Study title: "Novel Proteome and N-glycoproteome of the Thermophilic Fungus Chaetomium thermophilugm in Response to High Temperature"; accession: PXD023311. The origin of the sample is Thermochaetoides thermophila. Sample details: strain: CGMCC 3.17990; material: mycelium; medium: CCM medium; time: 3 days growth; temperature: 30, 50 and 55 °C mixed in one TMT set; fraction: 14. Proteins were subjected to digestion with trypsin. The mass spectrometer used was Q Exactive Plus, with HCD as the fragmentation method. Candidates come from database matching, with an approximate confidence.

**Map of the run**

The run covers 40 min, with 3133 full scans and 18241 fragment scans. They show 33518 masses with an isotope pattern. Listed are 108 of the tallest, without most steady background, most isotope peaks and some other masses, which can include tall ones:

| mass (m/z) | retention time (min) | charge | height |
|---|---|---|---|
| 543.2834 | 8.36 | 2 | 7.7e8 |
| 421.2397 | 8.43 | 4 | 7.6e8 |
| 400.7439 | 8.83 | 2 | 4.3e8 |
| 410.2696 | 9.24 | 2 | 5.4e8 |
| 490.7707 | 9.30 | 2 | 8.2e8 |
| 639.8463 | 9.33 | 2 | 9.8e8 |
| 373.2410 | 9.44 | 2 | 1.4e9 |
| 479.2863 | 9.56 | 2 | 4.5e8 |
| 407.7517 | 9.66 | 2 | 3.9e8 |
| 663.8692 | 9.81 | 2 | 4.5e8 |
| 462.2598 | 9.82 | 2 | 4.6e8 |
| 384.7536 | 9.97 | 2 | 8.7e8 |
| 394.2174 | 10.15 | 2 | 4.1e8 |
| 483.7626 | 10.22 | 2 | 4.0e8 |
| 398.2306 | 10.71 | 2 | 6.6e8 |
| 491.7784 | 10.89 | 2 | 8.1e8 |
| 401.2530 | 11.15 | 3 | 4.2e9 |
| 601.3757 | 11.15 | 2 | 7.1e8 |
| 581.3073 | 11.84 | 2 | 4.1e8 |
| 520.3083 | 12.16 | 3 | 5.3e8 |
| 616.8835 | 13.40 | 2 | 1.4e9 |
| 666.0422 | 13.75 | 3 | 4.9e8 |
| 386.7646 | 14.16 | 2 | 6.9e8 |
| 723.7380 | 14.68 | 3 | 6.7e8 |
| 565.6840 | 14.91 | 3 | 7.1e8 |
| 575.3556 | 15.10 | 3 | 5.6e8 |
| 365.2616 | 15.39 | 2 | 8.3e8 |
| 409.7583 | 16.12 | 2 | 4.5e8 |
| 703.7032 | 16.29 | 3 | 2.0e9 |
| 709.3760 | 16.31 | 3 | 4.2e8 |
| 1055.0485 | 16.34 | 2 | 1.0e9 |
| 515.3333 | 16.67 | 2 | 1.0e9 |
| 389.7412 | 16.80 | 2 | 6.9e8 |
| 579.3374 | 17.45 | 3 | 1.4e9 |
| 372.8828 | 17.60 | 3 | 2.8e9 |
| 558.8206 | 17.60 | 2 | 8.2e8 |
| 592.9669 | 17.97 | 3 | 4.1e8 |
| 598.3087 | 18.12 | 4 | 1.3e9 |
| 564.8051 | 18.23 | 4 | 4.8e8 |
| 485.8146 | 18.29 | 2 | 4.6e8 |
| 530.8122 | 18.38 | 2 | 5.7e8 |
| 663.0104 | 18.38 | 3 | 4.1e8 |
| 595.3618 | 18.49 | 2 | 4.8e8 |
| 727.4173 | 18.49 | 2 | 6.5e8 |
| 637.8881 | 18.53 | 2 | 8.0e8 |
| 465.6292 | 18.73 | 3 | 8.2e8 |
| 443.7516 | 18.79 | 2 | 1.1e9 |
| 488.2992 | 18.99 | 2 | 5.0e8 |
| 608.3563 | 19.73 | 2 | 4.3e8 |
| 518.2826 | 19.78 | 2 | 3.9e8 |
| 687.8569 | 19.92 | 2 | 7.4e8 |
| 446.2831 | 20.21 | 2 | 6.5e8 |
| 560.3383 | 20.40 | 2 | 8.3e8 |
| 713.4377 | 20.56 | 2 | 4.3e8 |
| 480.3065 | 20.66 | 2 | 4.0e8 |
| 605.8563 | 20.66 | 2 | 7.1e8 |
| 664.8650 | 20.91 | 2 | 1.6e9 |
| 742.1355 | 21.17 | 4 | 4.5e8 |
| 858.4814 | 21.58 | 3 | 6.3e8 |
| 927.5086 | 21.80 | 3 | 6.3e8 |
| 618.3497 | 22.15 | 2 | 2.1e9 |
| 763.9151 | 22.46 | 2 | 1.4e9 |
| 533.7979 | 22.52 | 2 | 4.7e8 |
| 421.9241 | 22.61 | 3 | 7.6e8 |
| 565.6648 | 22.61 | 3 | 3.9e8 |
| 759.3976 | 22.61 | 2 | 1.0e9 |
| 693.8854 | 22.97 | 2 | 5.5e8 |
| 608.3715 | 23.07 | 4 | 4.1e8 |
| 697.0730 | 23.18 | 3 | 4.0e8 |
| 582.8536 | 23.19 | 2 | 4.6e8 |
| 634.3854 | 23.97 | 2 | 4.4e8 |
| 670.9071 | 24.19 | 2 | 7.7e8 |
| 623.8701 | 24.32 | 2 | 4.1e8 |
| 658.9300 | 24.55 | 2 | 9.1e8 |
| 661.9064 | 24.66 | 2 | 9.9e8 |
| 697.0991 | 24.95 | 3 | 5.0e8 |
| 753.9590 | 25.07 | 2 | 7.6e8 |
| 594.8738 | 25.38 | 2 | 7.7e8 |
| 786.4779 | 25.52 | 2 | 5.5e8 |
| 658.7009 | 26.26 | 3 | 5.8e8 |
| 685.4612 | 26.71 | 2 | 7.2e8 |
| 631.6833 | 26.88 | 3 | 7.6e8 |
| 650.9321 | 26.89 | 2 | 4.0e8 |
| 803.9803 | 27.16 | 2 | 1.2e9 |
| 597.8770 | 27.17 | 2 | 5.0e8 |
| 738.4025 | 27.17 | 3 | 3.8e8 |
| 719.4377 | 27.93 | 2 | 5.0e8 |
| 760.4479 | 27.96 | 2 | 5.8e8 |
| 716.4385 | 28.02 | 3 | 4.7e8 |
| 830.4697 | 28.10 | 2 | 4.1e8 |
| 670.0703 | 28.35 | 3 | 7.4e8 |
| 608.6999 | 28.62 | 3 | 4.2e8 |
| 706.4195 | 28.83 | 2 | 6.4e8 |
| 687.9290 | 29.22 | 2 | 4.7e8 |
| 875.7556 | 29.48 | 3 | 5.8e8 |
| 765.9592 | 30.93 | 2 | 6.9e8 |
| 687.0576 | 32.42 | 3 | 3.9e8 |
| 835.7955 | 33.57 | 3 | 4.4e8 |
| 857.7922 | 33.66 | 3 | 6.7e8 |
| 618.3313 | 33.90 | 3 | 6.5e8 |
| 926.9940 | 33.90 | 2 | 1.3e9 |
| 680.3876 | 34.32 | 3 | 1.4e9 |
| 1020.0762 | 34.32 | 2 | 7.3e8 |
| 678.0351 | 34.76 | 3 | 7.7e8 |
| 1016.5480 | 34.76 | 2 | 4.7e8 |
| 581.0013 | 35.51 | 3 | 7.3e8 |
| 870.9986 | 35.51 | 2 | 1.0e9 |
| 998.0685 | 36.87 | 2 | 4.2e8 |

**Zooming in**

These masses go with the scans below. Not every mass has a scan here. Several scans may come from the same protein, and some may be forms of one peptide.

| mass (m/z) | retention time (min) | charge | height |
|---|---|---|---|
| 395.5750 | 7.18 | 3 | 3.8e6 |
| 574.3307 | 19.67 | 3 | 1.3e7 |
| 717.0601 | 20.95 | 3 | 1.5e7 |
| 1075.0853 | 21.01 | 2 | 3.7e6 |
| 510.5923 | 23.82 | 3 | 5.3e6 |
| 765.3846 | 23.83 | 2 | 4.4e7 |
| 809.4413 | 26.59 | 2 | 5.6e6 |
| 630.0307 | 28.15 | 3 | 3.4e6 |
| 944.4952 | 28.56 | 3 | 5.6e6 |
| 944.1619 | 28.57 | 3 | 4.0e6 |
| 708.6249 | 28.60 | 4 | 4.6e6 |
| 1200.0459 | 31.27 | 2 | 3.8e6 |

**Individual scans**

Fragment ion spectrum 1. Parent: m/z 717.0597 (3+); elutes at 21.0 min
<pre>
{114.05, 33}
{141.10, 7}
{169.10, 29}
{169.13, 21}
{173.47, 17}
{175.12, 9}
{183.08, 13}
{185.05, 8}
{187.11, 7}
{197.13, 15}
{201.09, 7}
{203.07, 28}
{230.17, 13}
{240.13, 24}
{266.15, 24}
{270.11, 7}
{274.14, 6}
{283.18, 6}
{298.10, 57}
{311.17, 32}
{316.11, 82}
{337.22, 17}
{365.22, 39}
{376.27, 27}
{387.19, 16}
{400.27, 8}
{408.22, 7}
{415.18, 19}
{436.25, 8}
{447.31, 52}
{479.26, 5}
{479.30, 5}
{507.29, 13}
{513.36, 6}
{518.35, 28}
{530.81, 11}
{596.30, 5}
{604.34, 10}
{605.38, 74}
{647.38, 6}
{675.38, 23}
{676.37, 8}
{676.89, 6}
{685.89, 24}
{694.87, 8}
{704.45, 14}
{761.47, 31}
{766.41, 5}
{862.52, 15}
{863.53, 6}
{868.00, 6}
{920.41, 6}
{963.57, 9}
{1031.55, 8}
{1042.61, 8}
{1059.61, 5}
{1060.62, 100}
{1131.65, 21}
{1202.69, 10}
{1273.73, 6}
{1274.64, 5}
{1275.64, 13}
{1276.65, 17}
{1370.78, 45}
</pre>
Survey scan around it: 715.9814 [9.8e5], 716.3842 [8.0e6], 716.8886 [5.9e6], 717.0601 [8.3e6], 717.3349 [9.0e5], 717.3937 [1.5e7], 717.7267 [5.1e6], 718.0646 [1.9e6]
Interpretation: [Acetyl]-ASDVPAPVPAAAPTTGVSAAK[TMT6plex]
Est. probability: 99%
Fragment annotation: y9 = 1060.62 | b3 = 316.11 | y4 = 605.38 | b3-H2O = 298.10 | y2 = 447.31 | y13 = 1370.78 | int. VPAP = 365.22 | b1 = 114.05 | int. PAAA = 311.17 | y6 = 761.47 | int. PA = 169.10 | y3 = 518.35 | int. SD = 203.07 | y1 = 376.27 | int. PAA = 240.13 | y13(2+) = 685.89 | int. PAP = 266.15 | y10 = 1131.65 | int. VP-CO = 169.13 | b4 = 415.18 | a4 = 387.19 | y7 = 862.52 | int. VP = 197.13 | y5 = 704.45 | int. PVPAAA = 507.29 | b2-H2O = 183.08 | tag ion = 230.17 | y9(2+) = 530.81 | y11 = 1202.69 | y8 = 963.57 | int. PVPAA = 436.25 | y9-H2O = 1042.61 | int. SD-H2O = 185.05 | int. PA-CO = 141.10 | int. PAAAP = 408.22 | int. VS = 187.11 | b2 = 201.09 | y17(2+) = 868.00 | y13-H2O(2+) = 676.89 | y12 = 1273.73

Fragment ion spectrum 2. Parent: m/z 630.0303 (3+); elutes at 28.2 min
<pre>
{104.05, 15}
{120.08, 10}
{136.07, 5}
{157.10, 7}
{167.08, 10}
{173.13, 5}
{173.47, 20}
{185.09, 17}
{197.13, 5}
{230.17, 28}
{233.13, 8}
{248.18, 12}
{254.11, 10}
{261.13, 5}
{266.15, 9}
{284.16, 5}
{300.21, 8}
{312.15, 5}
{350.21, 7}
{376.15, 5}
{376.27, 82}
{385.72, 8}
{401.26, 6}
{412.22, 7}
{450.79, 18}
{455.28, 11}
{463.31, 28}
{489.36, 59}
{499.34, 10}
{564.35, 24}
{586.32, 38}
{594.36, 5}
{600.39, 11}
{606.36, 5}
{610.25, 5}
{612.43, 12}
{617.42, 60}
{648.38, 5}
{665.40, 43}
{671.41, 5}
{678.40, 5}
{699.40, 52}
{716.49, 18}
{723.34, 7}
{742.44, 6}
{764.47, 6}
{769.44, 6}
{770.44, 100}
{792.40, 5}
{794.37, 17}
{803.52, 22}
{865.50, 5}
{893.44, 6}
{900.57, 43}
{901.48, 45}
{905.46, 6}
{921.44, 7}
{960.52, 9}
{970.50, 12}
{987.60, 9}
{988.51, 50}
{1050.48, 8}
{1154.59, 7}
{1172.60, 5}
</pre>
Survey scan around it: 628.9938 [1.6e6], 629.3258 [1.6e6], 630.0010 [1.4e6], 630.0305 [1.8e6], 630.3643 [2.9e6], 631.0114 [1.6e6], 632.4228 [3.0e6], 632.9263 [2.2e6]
Interpretation: [TMT6plex]-PGAMLAMSPSVQLK[TMT6plex]
Est. probability: 99%
Fragment annotation: b6 = 770.44 | y1 = 376.27 | y3 = 617.42 | y2 = 489.36 | b5 = 699.40 | b8 = 988.51 | b7 = 901.48 | y6 = 900.57 | b4 = 586.32 | tag ion = 230.17 | y5 = 803.52 | y6(2+) = 450.79 | y4 = 716.49 | int. SP = 185.09 | immonium M = 104.05 | b8-H2O = 970.50 | b3 = 455.28 | y3-NH3 = 600.39 | int. SP-H2O = 167.08 | y7 = 987.60 | int. PSV-H2O = 266.15 | a8 = 960.52 | int. PSVQ = 412.22 | b10-H2O = 1154.59 | int. SP-CO = 157.10 | a6 = 742.44 | a5 = 671.41 | b10 = 1172.60 | int. PSV = 284.16

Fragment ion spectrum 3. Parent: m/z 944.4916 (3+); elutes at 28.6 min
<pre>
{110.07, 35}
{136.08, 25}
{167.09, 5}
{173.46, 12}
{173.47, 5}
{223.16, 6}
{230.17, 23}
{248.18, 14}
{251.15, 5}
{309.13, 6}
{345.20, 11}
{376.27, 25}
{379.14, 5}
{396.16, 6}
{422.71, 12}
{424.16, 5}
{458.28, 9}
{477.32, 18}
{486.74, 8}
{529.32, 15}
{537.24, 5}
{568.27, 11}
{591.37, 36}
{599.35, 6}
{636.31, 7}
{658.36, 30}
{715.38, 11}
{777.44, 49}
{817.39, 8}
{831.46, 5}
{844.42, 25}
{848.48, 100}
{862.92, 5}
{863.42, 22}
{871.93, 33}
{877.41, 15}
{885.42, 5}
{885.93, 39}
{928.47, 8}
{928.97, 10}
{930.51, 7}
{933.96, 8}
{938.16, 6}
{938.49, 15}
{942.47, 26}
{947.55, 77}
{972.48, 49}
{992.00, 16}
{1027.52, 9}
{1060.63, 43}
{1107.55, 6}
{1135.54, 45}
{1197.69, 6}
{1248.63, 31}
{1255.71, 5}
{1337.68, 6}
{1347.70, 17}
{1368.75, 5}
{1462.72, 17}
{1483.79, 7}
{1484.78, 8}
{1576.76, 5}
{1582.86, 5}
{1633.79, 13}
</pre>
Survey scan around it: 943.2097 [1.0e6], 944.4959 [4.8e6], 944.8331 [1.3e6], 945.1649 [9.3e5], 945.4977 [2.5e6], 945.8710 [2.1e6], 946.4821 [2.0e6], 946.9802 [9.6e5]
Interpretation: [TMT6plex]-DLAEGEQYIVDNGHLVAWNTK[TMT6plex] as its M+1 isotope
Est. probability: 99%
Fragment annotation: y5 = 848.48 | y6 = 947.55 | y4 = 777.44 | b7 = 972.48 | b8 = 1135.54 | y7 = 1060.63 | b14(2+) = 885.93 | y3 = 591.37 | immonium H = 110.07 | b9 = 1248.63 | b4 = 658.36 | b15(2+) = 942.47 | b6 = 844.42 | immonium Y = 136.08 | y1 = 376.27 | tag ion = 230.17 | y2 = 477.32 | b10 = 1347.70 | b11 = 1462.72 | b16(2+) = 992.00 | prec-NH3(3+) = 938.49 | b3 = 529.32 | b14-NH3(2+) = 877.41 | b13 = 1633.79 | b1 = 345.20 | b5 = 715.38 | b17(2+) = 1027.52 | b2 = 458.28 | y11 isotope = 1484.78 | b15-NH3(2+) = 933.96 | y11 = 1483.79 | int. NGH = 309.13 | y8 = 1197.69 | a8 = 1107.55 | int. HL-CO = 223.16 | y8(2+) = 599.35 | prec-H2O(3+) = 938.16 | y5-NH3 = 831.46 | y12 = 1582.86 | int. HL = 251.15 | b12 = 1576.76 | y10 = 1368.75 | int. DNGH = 424.16

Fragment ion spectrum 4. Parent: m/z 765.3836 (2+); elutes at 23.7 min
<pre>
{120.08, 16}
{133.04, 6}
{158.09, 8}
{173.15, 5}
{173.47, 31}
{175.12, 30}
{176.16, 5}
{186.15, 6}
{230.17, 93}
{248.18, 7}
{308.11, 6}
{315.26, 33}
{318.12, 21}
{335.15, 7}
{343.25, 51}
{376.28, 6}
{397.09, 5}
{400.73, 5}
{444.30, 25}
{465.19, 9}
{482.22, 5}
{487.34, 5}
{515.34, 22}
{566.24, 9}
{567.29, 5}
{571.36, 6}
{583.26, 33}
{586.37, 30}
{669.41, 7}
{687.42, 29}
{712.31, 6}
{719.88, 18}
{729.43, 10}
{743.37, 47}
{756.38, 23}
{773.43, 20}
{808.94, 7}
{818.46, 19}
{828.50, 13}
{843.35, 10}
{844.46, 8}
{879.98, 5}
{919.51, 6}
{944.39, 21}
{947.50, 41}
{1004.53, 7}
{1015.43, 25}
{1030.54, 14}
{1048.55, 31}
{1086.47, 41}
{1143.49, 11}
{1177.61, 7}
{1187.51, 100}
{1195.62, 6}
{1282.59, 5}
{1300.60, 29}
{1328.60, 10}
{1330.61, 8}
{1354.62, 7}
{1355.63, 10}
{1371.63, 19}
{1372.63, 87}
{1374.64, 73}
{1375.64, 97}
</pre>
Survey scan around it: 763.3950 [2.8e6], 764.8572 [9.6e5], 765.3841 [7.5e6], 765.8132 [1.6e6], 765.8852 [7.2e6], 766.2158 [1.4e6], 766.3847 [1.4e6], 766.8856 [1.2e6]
Interpretation: [TMT6plex]-LTAATMETFC[Carbamidomethyl]R
Est. probability: 99%
Fragment annotation: y10 = 1187.51 | tag ion = 230.17 | b1 = 343.25 | b7 = 947.50 | y9 = 1086.47 | y4 = 583.26 | a1 = 315.26 | b8 = 1048.55 | y1 = 175.12 | b4 = 586.37 | b5 = 687.42 | b2 = 444.30 | y8 = 1015.43 | prec-H2O(2+) = 756.38 | b3 = 515.34 | y2-NH3 = 318.12 | y7 = 944.39 | b6 = 818.46 | immonium F = 120.08 | b8-H2O = 1030.54 | y6 = 843.35 | y4-NH3 = 566.24 | y3-NH3 = 465.19 | y1-NH3 = 158.09 | y2 = 335.15 | b9-H2O = 1177.61 | b5-H2O = 669.41 | b9 = 1195.62 | a7 = 919.51 | immonium C(cam) = 133.04 | int. FC[Carbamidomethyl] = 308.11 | y5 = 712.31 | y3 = 482.22 | a3 = 487.34

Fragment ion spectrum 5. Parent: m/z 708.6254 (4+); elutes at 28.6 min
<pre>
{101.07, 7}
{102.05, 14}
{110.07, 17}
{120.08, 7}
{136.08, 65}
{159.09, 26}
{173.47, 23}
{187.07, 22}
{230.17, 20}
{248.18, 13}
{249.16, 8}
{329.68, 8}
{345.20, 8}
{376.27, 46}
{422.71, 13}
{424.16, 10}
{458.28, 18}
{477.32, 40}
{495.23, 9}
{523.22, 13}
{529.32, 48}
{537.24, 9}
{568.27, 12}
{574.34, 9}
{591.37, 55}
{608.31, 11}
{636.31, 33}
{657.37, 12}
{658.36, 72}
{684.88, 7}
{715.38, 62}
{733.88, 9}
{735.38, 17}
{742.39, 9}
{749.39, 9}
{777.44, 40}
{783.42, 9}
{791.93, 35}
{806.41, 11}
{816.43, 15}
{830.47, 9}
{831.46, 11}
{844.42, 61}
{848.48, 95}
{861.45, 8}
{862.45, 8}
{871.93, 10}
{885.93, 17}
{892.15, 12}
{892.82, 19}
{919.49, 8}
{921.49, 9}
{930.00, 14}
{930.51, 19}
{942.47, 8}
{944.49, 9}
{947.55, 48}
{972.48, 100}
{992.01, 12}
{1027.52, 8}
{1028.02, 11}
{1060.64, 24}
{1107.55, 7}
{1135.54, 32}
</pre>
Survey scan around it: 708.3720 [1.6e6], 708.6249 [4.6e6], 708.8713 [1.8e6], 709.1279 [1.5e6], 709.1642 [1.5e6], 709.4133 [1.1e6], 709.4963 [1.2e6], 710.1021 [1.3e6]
Interpretation: [TMT6plex]-DLAEGEQYIVDNGHLVAWNTK[TMT6plex] as its M+1 isotope
Est. probability: 99%
Fragment annotation: b7 = 972.48 | y5 = 848.48 | b4 = 658.36 | immonium Y = 136.08 | b5 = 715.38 | b6 = 844.42 | y3 = 591.37 | b3 = 529.32 | y6 = 947.55 | y1 = 376.27 | y4 = 777.44 | y2 = 477.32 | y12(2+) = 791.93 | b8 = 1135.54 | immonium W = 159.09 | y7 = 1060.64 | int. EG = 187.07 | tag ion = 230.17 | y14(2+) isotope = 930.51 | b2 = 458.28 | immonium H = 110.07 | b14(2+) = 885.93 | a6 = 816.43 | immonium E = 102.05 | y14(2+) = 930.00 | b16(2+) = 992.01 | b17(2+) isotope = 1028.02 | y5-NH3 = 831.46 | int. DNGH = 424.16 | y12-NH3(2+) = 783.42 | y11(2+) = 742.39 | y11-NH3(2+) = 733.88 | y14-NH3(2+) = 921.49 | y5-H2O = 830.47 | a7 = 944.49 | y3-NH3 = 574.34 | b1 = 345.20 | b15(2+) = 942.47 | b17(2+) = 1027.52 | y10(2+) = 684.88 | immonium Q = 101.07 | a8 = 1107.55

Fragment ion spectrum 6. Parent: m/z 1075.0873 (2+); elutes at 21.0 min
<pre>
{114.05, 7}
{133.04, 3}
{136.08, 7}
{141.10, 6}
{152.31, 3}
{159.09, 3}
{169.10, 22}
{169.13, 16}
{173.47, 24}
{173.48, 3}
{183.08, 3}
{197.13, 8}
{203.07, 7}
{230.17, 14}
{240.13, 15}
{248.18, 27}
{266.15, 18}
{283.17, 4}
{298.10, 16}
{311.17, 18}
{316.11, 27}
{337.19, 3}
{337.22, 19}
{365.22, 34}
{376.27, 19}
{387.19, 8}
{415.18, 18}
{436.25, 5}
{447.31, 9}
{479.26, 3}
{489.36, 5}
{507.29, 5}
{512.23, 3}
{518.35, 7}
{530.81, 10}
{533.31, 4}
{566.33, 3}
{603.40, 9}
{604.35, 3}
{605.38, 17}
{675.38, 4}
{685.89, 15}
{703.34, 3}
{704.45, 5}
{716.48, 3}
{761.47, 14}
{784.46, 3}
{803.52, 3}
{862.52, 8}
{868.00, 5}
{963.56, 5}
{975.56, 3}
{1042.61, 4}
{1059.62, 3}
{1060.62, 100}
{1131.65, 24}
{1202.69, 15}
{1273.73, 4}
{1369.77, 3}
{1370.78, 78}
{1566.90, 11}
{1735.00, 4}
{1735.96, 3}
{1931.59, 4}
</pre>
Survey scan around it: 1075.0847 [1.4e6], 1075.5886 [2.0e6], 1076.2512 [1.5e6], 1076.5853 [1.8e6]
The same neutral mass as scan 1, at another charge and at about the same time. Recurring here: that scan's y8, y9, y10, y11, y12, y13, y13(2+) and y17(2+).
Interpretation: [Acetyl]-ASDVPAPVPAAAPTTGVSAAK[TMT6plex]
Est. probability: 99%
Fragment annotation: y9 = 1060.62 | y13 = 1370.78 | int. VPAP = 365.22 | b3 = 316.11 | y10 = 1131.65 | int. PA = 169.10 | y1 = 376.27 | int. PAP = 266.15 | b4 = 415.18 | int. PAAA = 311.17 | y4 = 605.38 | int. VP-CO = 169.13 | b3-H2O = 298.10 | y11 = 1202.69 | int. PAA = 240.13 | y13(2+) = 685.89 | tag ion = 230.17 | y6 = 761.47 | y15 = 1566.90 | y2 = 447.31 | int. VP = 197.13 | a4 = 387.19 | y7 = 862.52 | int. SD = 203.07 | y3 = 518.35 | b1 = 114.05 | int. PA-CO = 141.10 | y5 = 704.45 | int. PVPAA = 436.25 | y8 = 963.56 | int. PVPAAA = 507.29 | y17(2+) = 868.00 | y12 = 1273.73 | int. PAPVPA = 533.31 | y17 = 1735.00 | y9-H2O = 1042.61 | b2-H2O = 183.08 | b5 = 512.23 | y10(2+) = 566.33

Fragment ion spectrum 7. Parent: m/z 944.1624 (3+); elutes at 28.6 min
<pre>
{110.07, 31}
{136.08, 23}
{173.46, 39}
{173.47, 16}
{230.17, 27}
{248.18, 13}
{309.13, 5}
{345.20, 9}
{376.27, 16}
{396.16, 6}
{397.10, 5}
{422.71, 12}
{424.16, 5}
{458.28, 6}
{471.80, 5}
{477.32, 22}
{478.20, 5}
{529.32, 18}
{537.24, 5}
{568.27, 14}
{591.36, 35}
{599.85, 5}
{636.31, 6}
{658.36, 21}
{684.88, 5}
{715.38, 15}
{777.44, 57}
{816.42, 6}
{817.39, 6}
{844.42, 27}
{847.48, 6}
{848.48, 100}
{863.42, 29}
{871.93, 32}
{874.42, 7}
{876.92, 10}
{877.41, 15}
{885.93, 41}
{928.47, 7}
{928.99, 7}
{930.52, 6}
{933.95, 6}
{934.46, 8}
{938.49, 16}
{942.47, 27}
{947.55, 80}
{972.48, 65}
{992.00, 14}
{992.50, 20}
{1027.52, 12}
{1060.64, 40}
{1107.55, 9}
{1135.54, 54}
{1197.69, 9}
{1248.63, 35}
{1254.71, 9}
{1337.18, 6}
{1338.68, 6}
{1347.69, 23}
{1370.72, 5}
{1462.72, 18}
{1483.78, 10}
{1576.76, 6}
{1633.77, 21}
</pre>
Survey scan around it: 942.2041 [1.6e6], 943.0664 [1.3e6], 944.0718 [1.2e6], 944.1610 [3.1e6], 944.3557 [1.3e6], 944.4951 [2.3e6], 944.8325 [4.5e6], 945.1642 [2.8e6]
Interpretation: [TMT6plex]-DLAEGEQYIVDNGHLVAWNTK[TMT6plex]
Est. probability: 99%
Fragment annotation: y5 = 848.48 | y6 = 947.55 | b7 = 972.48 | y4 = 777.44 | b8 = 1135.54 | b14(2+) = 885.93 | y7 = 1060.64 | b9 = 1248.63 | y3 = 591.36 | immonium H = 110.07 | b6 = 844.42 | tag ion = 230.17 | b15(2+) = 942.47 | immonium Y = 136.08 | b10 = 1347.69 | y2 = 477.32 | b4 = 658.36 | b13 = 1633.77 | b16(2+) isotope = 992.50 | b3 = 529.32 | b11 = 1462.72 | y1 = 376.27 | prec-NH3(3+) = 938.49 | b5 = 715.38 | b14-NH3(2+) = 877.41 | b16(2+) = 992.00 | b17(2+) = 1027.52 | y11 = 1483.78 | b14-H2O(2+) = 876.92 | b1 = 345.20 | y8 = 1197.69 | y9 = 1254.71 | a8 = 1107.55 | b15-NH3(2+) isotope = 934.46 | b2 = 458.28 | y6-NH3 = 930.52 | b15-NH3(2+) = 933.95 | b12 = 1576.76 | int. NGH = 309.13 | int. DNGH = 424.16 | y10(2+) = 684.88

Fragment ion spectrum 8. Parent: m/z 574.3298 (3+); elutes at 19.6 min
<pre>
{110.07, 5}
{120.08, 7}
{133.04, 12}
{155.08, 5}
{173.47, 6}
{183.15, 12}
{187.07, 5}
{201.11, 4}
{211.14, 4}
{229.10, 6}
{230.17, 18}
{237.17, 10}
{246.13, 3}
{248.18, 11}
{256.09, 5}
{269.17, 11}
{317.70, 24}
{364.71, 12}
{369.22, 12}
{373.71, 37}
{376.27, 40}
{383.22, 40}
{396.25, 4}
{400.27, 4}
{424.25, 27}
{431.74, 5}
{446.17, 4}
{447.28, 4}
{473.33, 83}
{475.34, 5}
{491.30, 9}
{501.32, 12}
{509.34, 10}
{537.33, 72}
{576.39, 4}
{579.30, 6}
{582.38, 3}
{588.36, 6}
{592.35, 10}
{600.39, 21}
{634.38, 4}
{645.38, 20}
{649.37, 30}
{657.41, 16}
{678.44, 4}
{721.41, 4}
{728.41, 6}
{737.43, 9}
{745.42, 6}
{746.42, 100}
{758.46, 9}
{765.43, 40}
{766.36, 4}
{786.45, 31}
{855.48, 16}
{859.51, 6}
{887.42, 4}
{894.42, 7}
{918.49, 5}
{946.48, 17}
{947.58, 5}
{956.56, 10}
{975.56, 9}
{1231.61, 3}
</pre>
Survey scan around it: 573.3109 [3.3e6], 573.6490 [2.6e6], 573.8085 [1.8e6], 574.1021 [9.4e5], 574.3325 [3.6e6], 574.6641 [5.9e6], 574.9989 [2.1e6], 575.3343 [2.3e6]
Interpretation: [TMT6plex]-GHIPMPLPGTDK[TMT6plex]
Est. probability: 99%
Fragment annotation: y5 = 746.42 | b3 = 537.33 | b5 = 765.43 | y1 = 376.27 | b5(2+) = 383.22 | y5(2+) = 373.71 | y4 = 649.37 | b2 = 424.25 | b4(2+) = 317.70 | tag ion = 230.17 | int. IP-CO = 183.15 | y5-H2O(2+) = 364.71 | b3(2+) = 269.17 | y3 = 592.35 | y7 = 956.56 | a3 = 509.34 | y2 = 491.30 | b7 = 975.56 | a5 = 737.43 | int. PM = 229.10 | y6 = 859.51 | y5-H2O = 728.41 | immonium H = 110.07 | b6(2+) = 431.74 | int. PG = 155.08 | b4 = 634.38 | int. PM-CO = 201.11 | int. IP = 211.14 | a2 = 396.25

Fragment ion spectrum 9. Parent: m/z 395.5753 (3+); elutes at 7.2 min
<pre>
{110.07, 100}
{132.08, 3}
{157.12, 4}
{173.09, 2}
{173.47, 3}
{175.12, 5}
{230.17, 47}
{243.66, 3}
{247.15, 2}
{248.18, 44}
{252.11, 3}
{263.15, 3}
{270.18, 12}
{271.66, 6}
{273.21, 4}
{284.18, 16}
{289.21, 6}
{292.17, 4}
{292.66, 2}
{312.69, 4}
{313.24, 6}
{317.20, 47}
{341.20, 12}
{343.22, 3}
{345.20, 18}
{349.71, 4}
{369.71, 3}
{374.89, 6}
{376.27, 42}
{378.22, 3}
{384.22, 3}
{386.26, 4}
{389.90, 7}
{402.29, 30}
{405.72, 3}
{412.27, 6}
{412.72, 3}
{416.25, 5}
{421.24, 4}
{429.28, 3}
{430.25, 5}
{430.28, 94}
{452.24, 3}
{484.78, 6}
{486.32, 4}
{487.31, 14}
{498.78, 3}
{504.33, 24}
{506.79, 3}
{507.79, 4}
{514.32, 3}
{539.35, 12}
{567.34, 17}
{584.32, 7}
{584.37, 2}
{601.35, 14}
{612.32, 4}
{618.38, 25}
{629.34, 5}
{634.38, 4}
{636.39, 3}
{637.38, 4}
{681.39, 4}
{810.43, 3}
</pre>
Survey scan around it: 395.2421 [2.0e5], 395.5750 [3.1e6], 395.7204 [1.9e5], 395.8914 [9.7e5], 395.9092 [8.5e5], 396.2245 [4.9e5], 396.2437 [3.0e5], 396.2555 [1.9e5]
Interpretation: [TMT6plex]-SLGH[Carbamidomethyl]AGK[TMT6plex]
Est. probability: 60%
Fragment annotation: immonium H = 110.07 | b2 = 430.28 | b1 = 317.20 | tag ion = 230.17 | y1 = 376.27 | a2 = 402.29 | y3 = 504.33 | b3 = 487.31 | b4(2+) = 341.20 | prec-NH3(3+) = 389.90 | a1 = 289.21 | b2-H2O = 412.27 | y3-H2O = 486.32 | b4 = 681.39 | y4(2+) = 349.71 | int. GH[Carbamidomethyl] = 252.11 | y5-NH3(2+) = 369.71 | y5(2+) = 378.22

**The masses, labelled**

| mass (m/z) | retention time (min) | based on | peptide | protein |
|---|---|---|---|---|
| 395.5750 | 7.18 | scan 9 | [TMT6plex]-SLGH[Carbamidomethyl]AGK[TMT6plex] (uncertain) | Carboxypeptidase (G0SFE3), if the peptide is right |
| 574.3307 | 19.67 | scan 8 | [TMT6plex]-GHIPMPLPGTDK[TMT6plex] | Carboxypeptidase (G0SFE3) |
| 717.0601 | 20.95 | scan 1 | [Acetyl]-ASDVPAPVPAAAPTTGVSAAK[TMT6plex] | Valine--tRNA ligase, mitochondrial (G0S102) |
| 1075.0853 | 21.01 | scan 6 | [Acetyl]-ASDVPAPVPAAAPTTGVSAAK[TMT6plex] | Valine--tRNA ligase, mitochondrial (G0S102) |
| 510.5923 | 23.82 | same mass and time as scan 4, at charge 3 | [TMT6plex]-LTAATMETFC[Carbamidomethyl]R | Valine--tRNA ligase, mitochondrial (G0S102) |
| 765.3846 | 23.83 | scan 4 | [TMT6plex]-LTAATMETFC[Carbamidomethyl]R | Valine--tRNA ligase, mitochondrial (G0S102) |
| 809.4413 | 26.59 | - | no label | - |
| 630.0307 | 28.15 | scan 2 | [TMT6plex]-PGAMLAMSPSVQLK[TMT6plex] | Altered inheritance of mitochondria protein 24, mitochondrial (G0SDC7) |
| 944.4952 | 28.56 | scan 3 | [TMT6plex]-DLAEGEQYIVDNGHLVAWNTK[TMT6plex] as its M+1 isotope | Altered inheritance of mitochondria protein 24, mitochondrial (G0SDC7) |
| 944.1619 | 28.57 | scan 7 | [TMT6plex]-DLAEGEQYIVDNGHLVAWNTK[TMT6plex] | Altered inheritance of mitochondria protein 24, mitochondrial (G0SDC7) |
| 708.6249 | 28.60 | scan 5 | [TMT6plex]-DLAEGEQYIVDNGHLVAWNTK[TMT6plex] as its M+1 isotope | Altered inheritance of mitochondria protein 24, mitochondrial (G0SDC7) |
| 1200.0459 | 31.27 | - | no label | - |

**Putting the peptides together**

- Scans 1, 4 and 6: 2 peptides of Valine--tRNA ligase, mitochondrial (CTHT_0011860, G0S102, Chaetomium thermophilum). These scans cover residues 2-22 and 221-231 of its 1037 residues.
- Scans 2, 3, 5 and 7: 2 peptides of Altered inheritance of mitochondria protein 24, mitochondrial (CTHT_0051310, G0SDC7, Chaetomium thermophilum). These scans cover residues 285-298 and 403-423 of its 475 residues.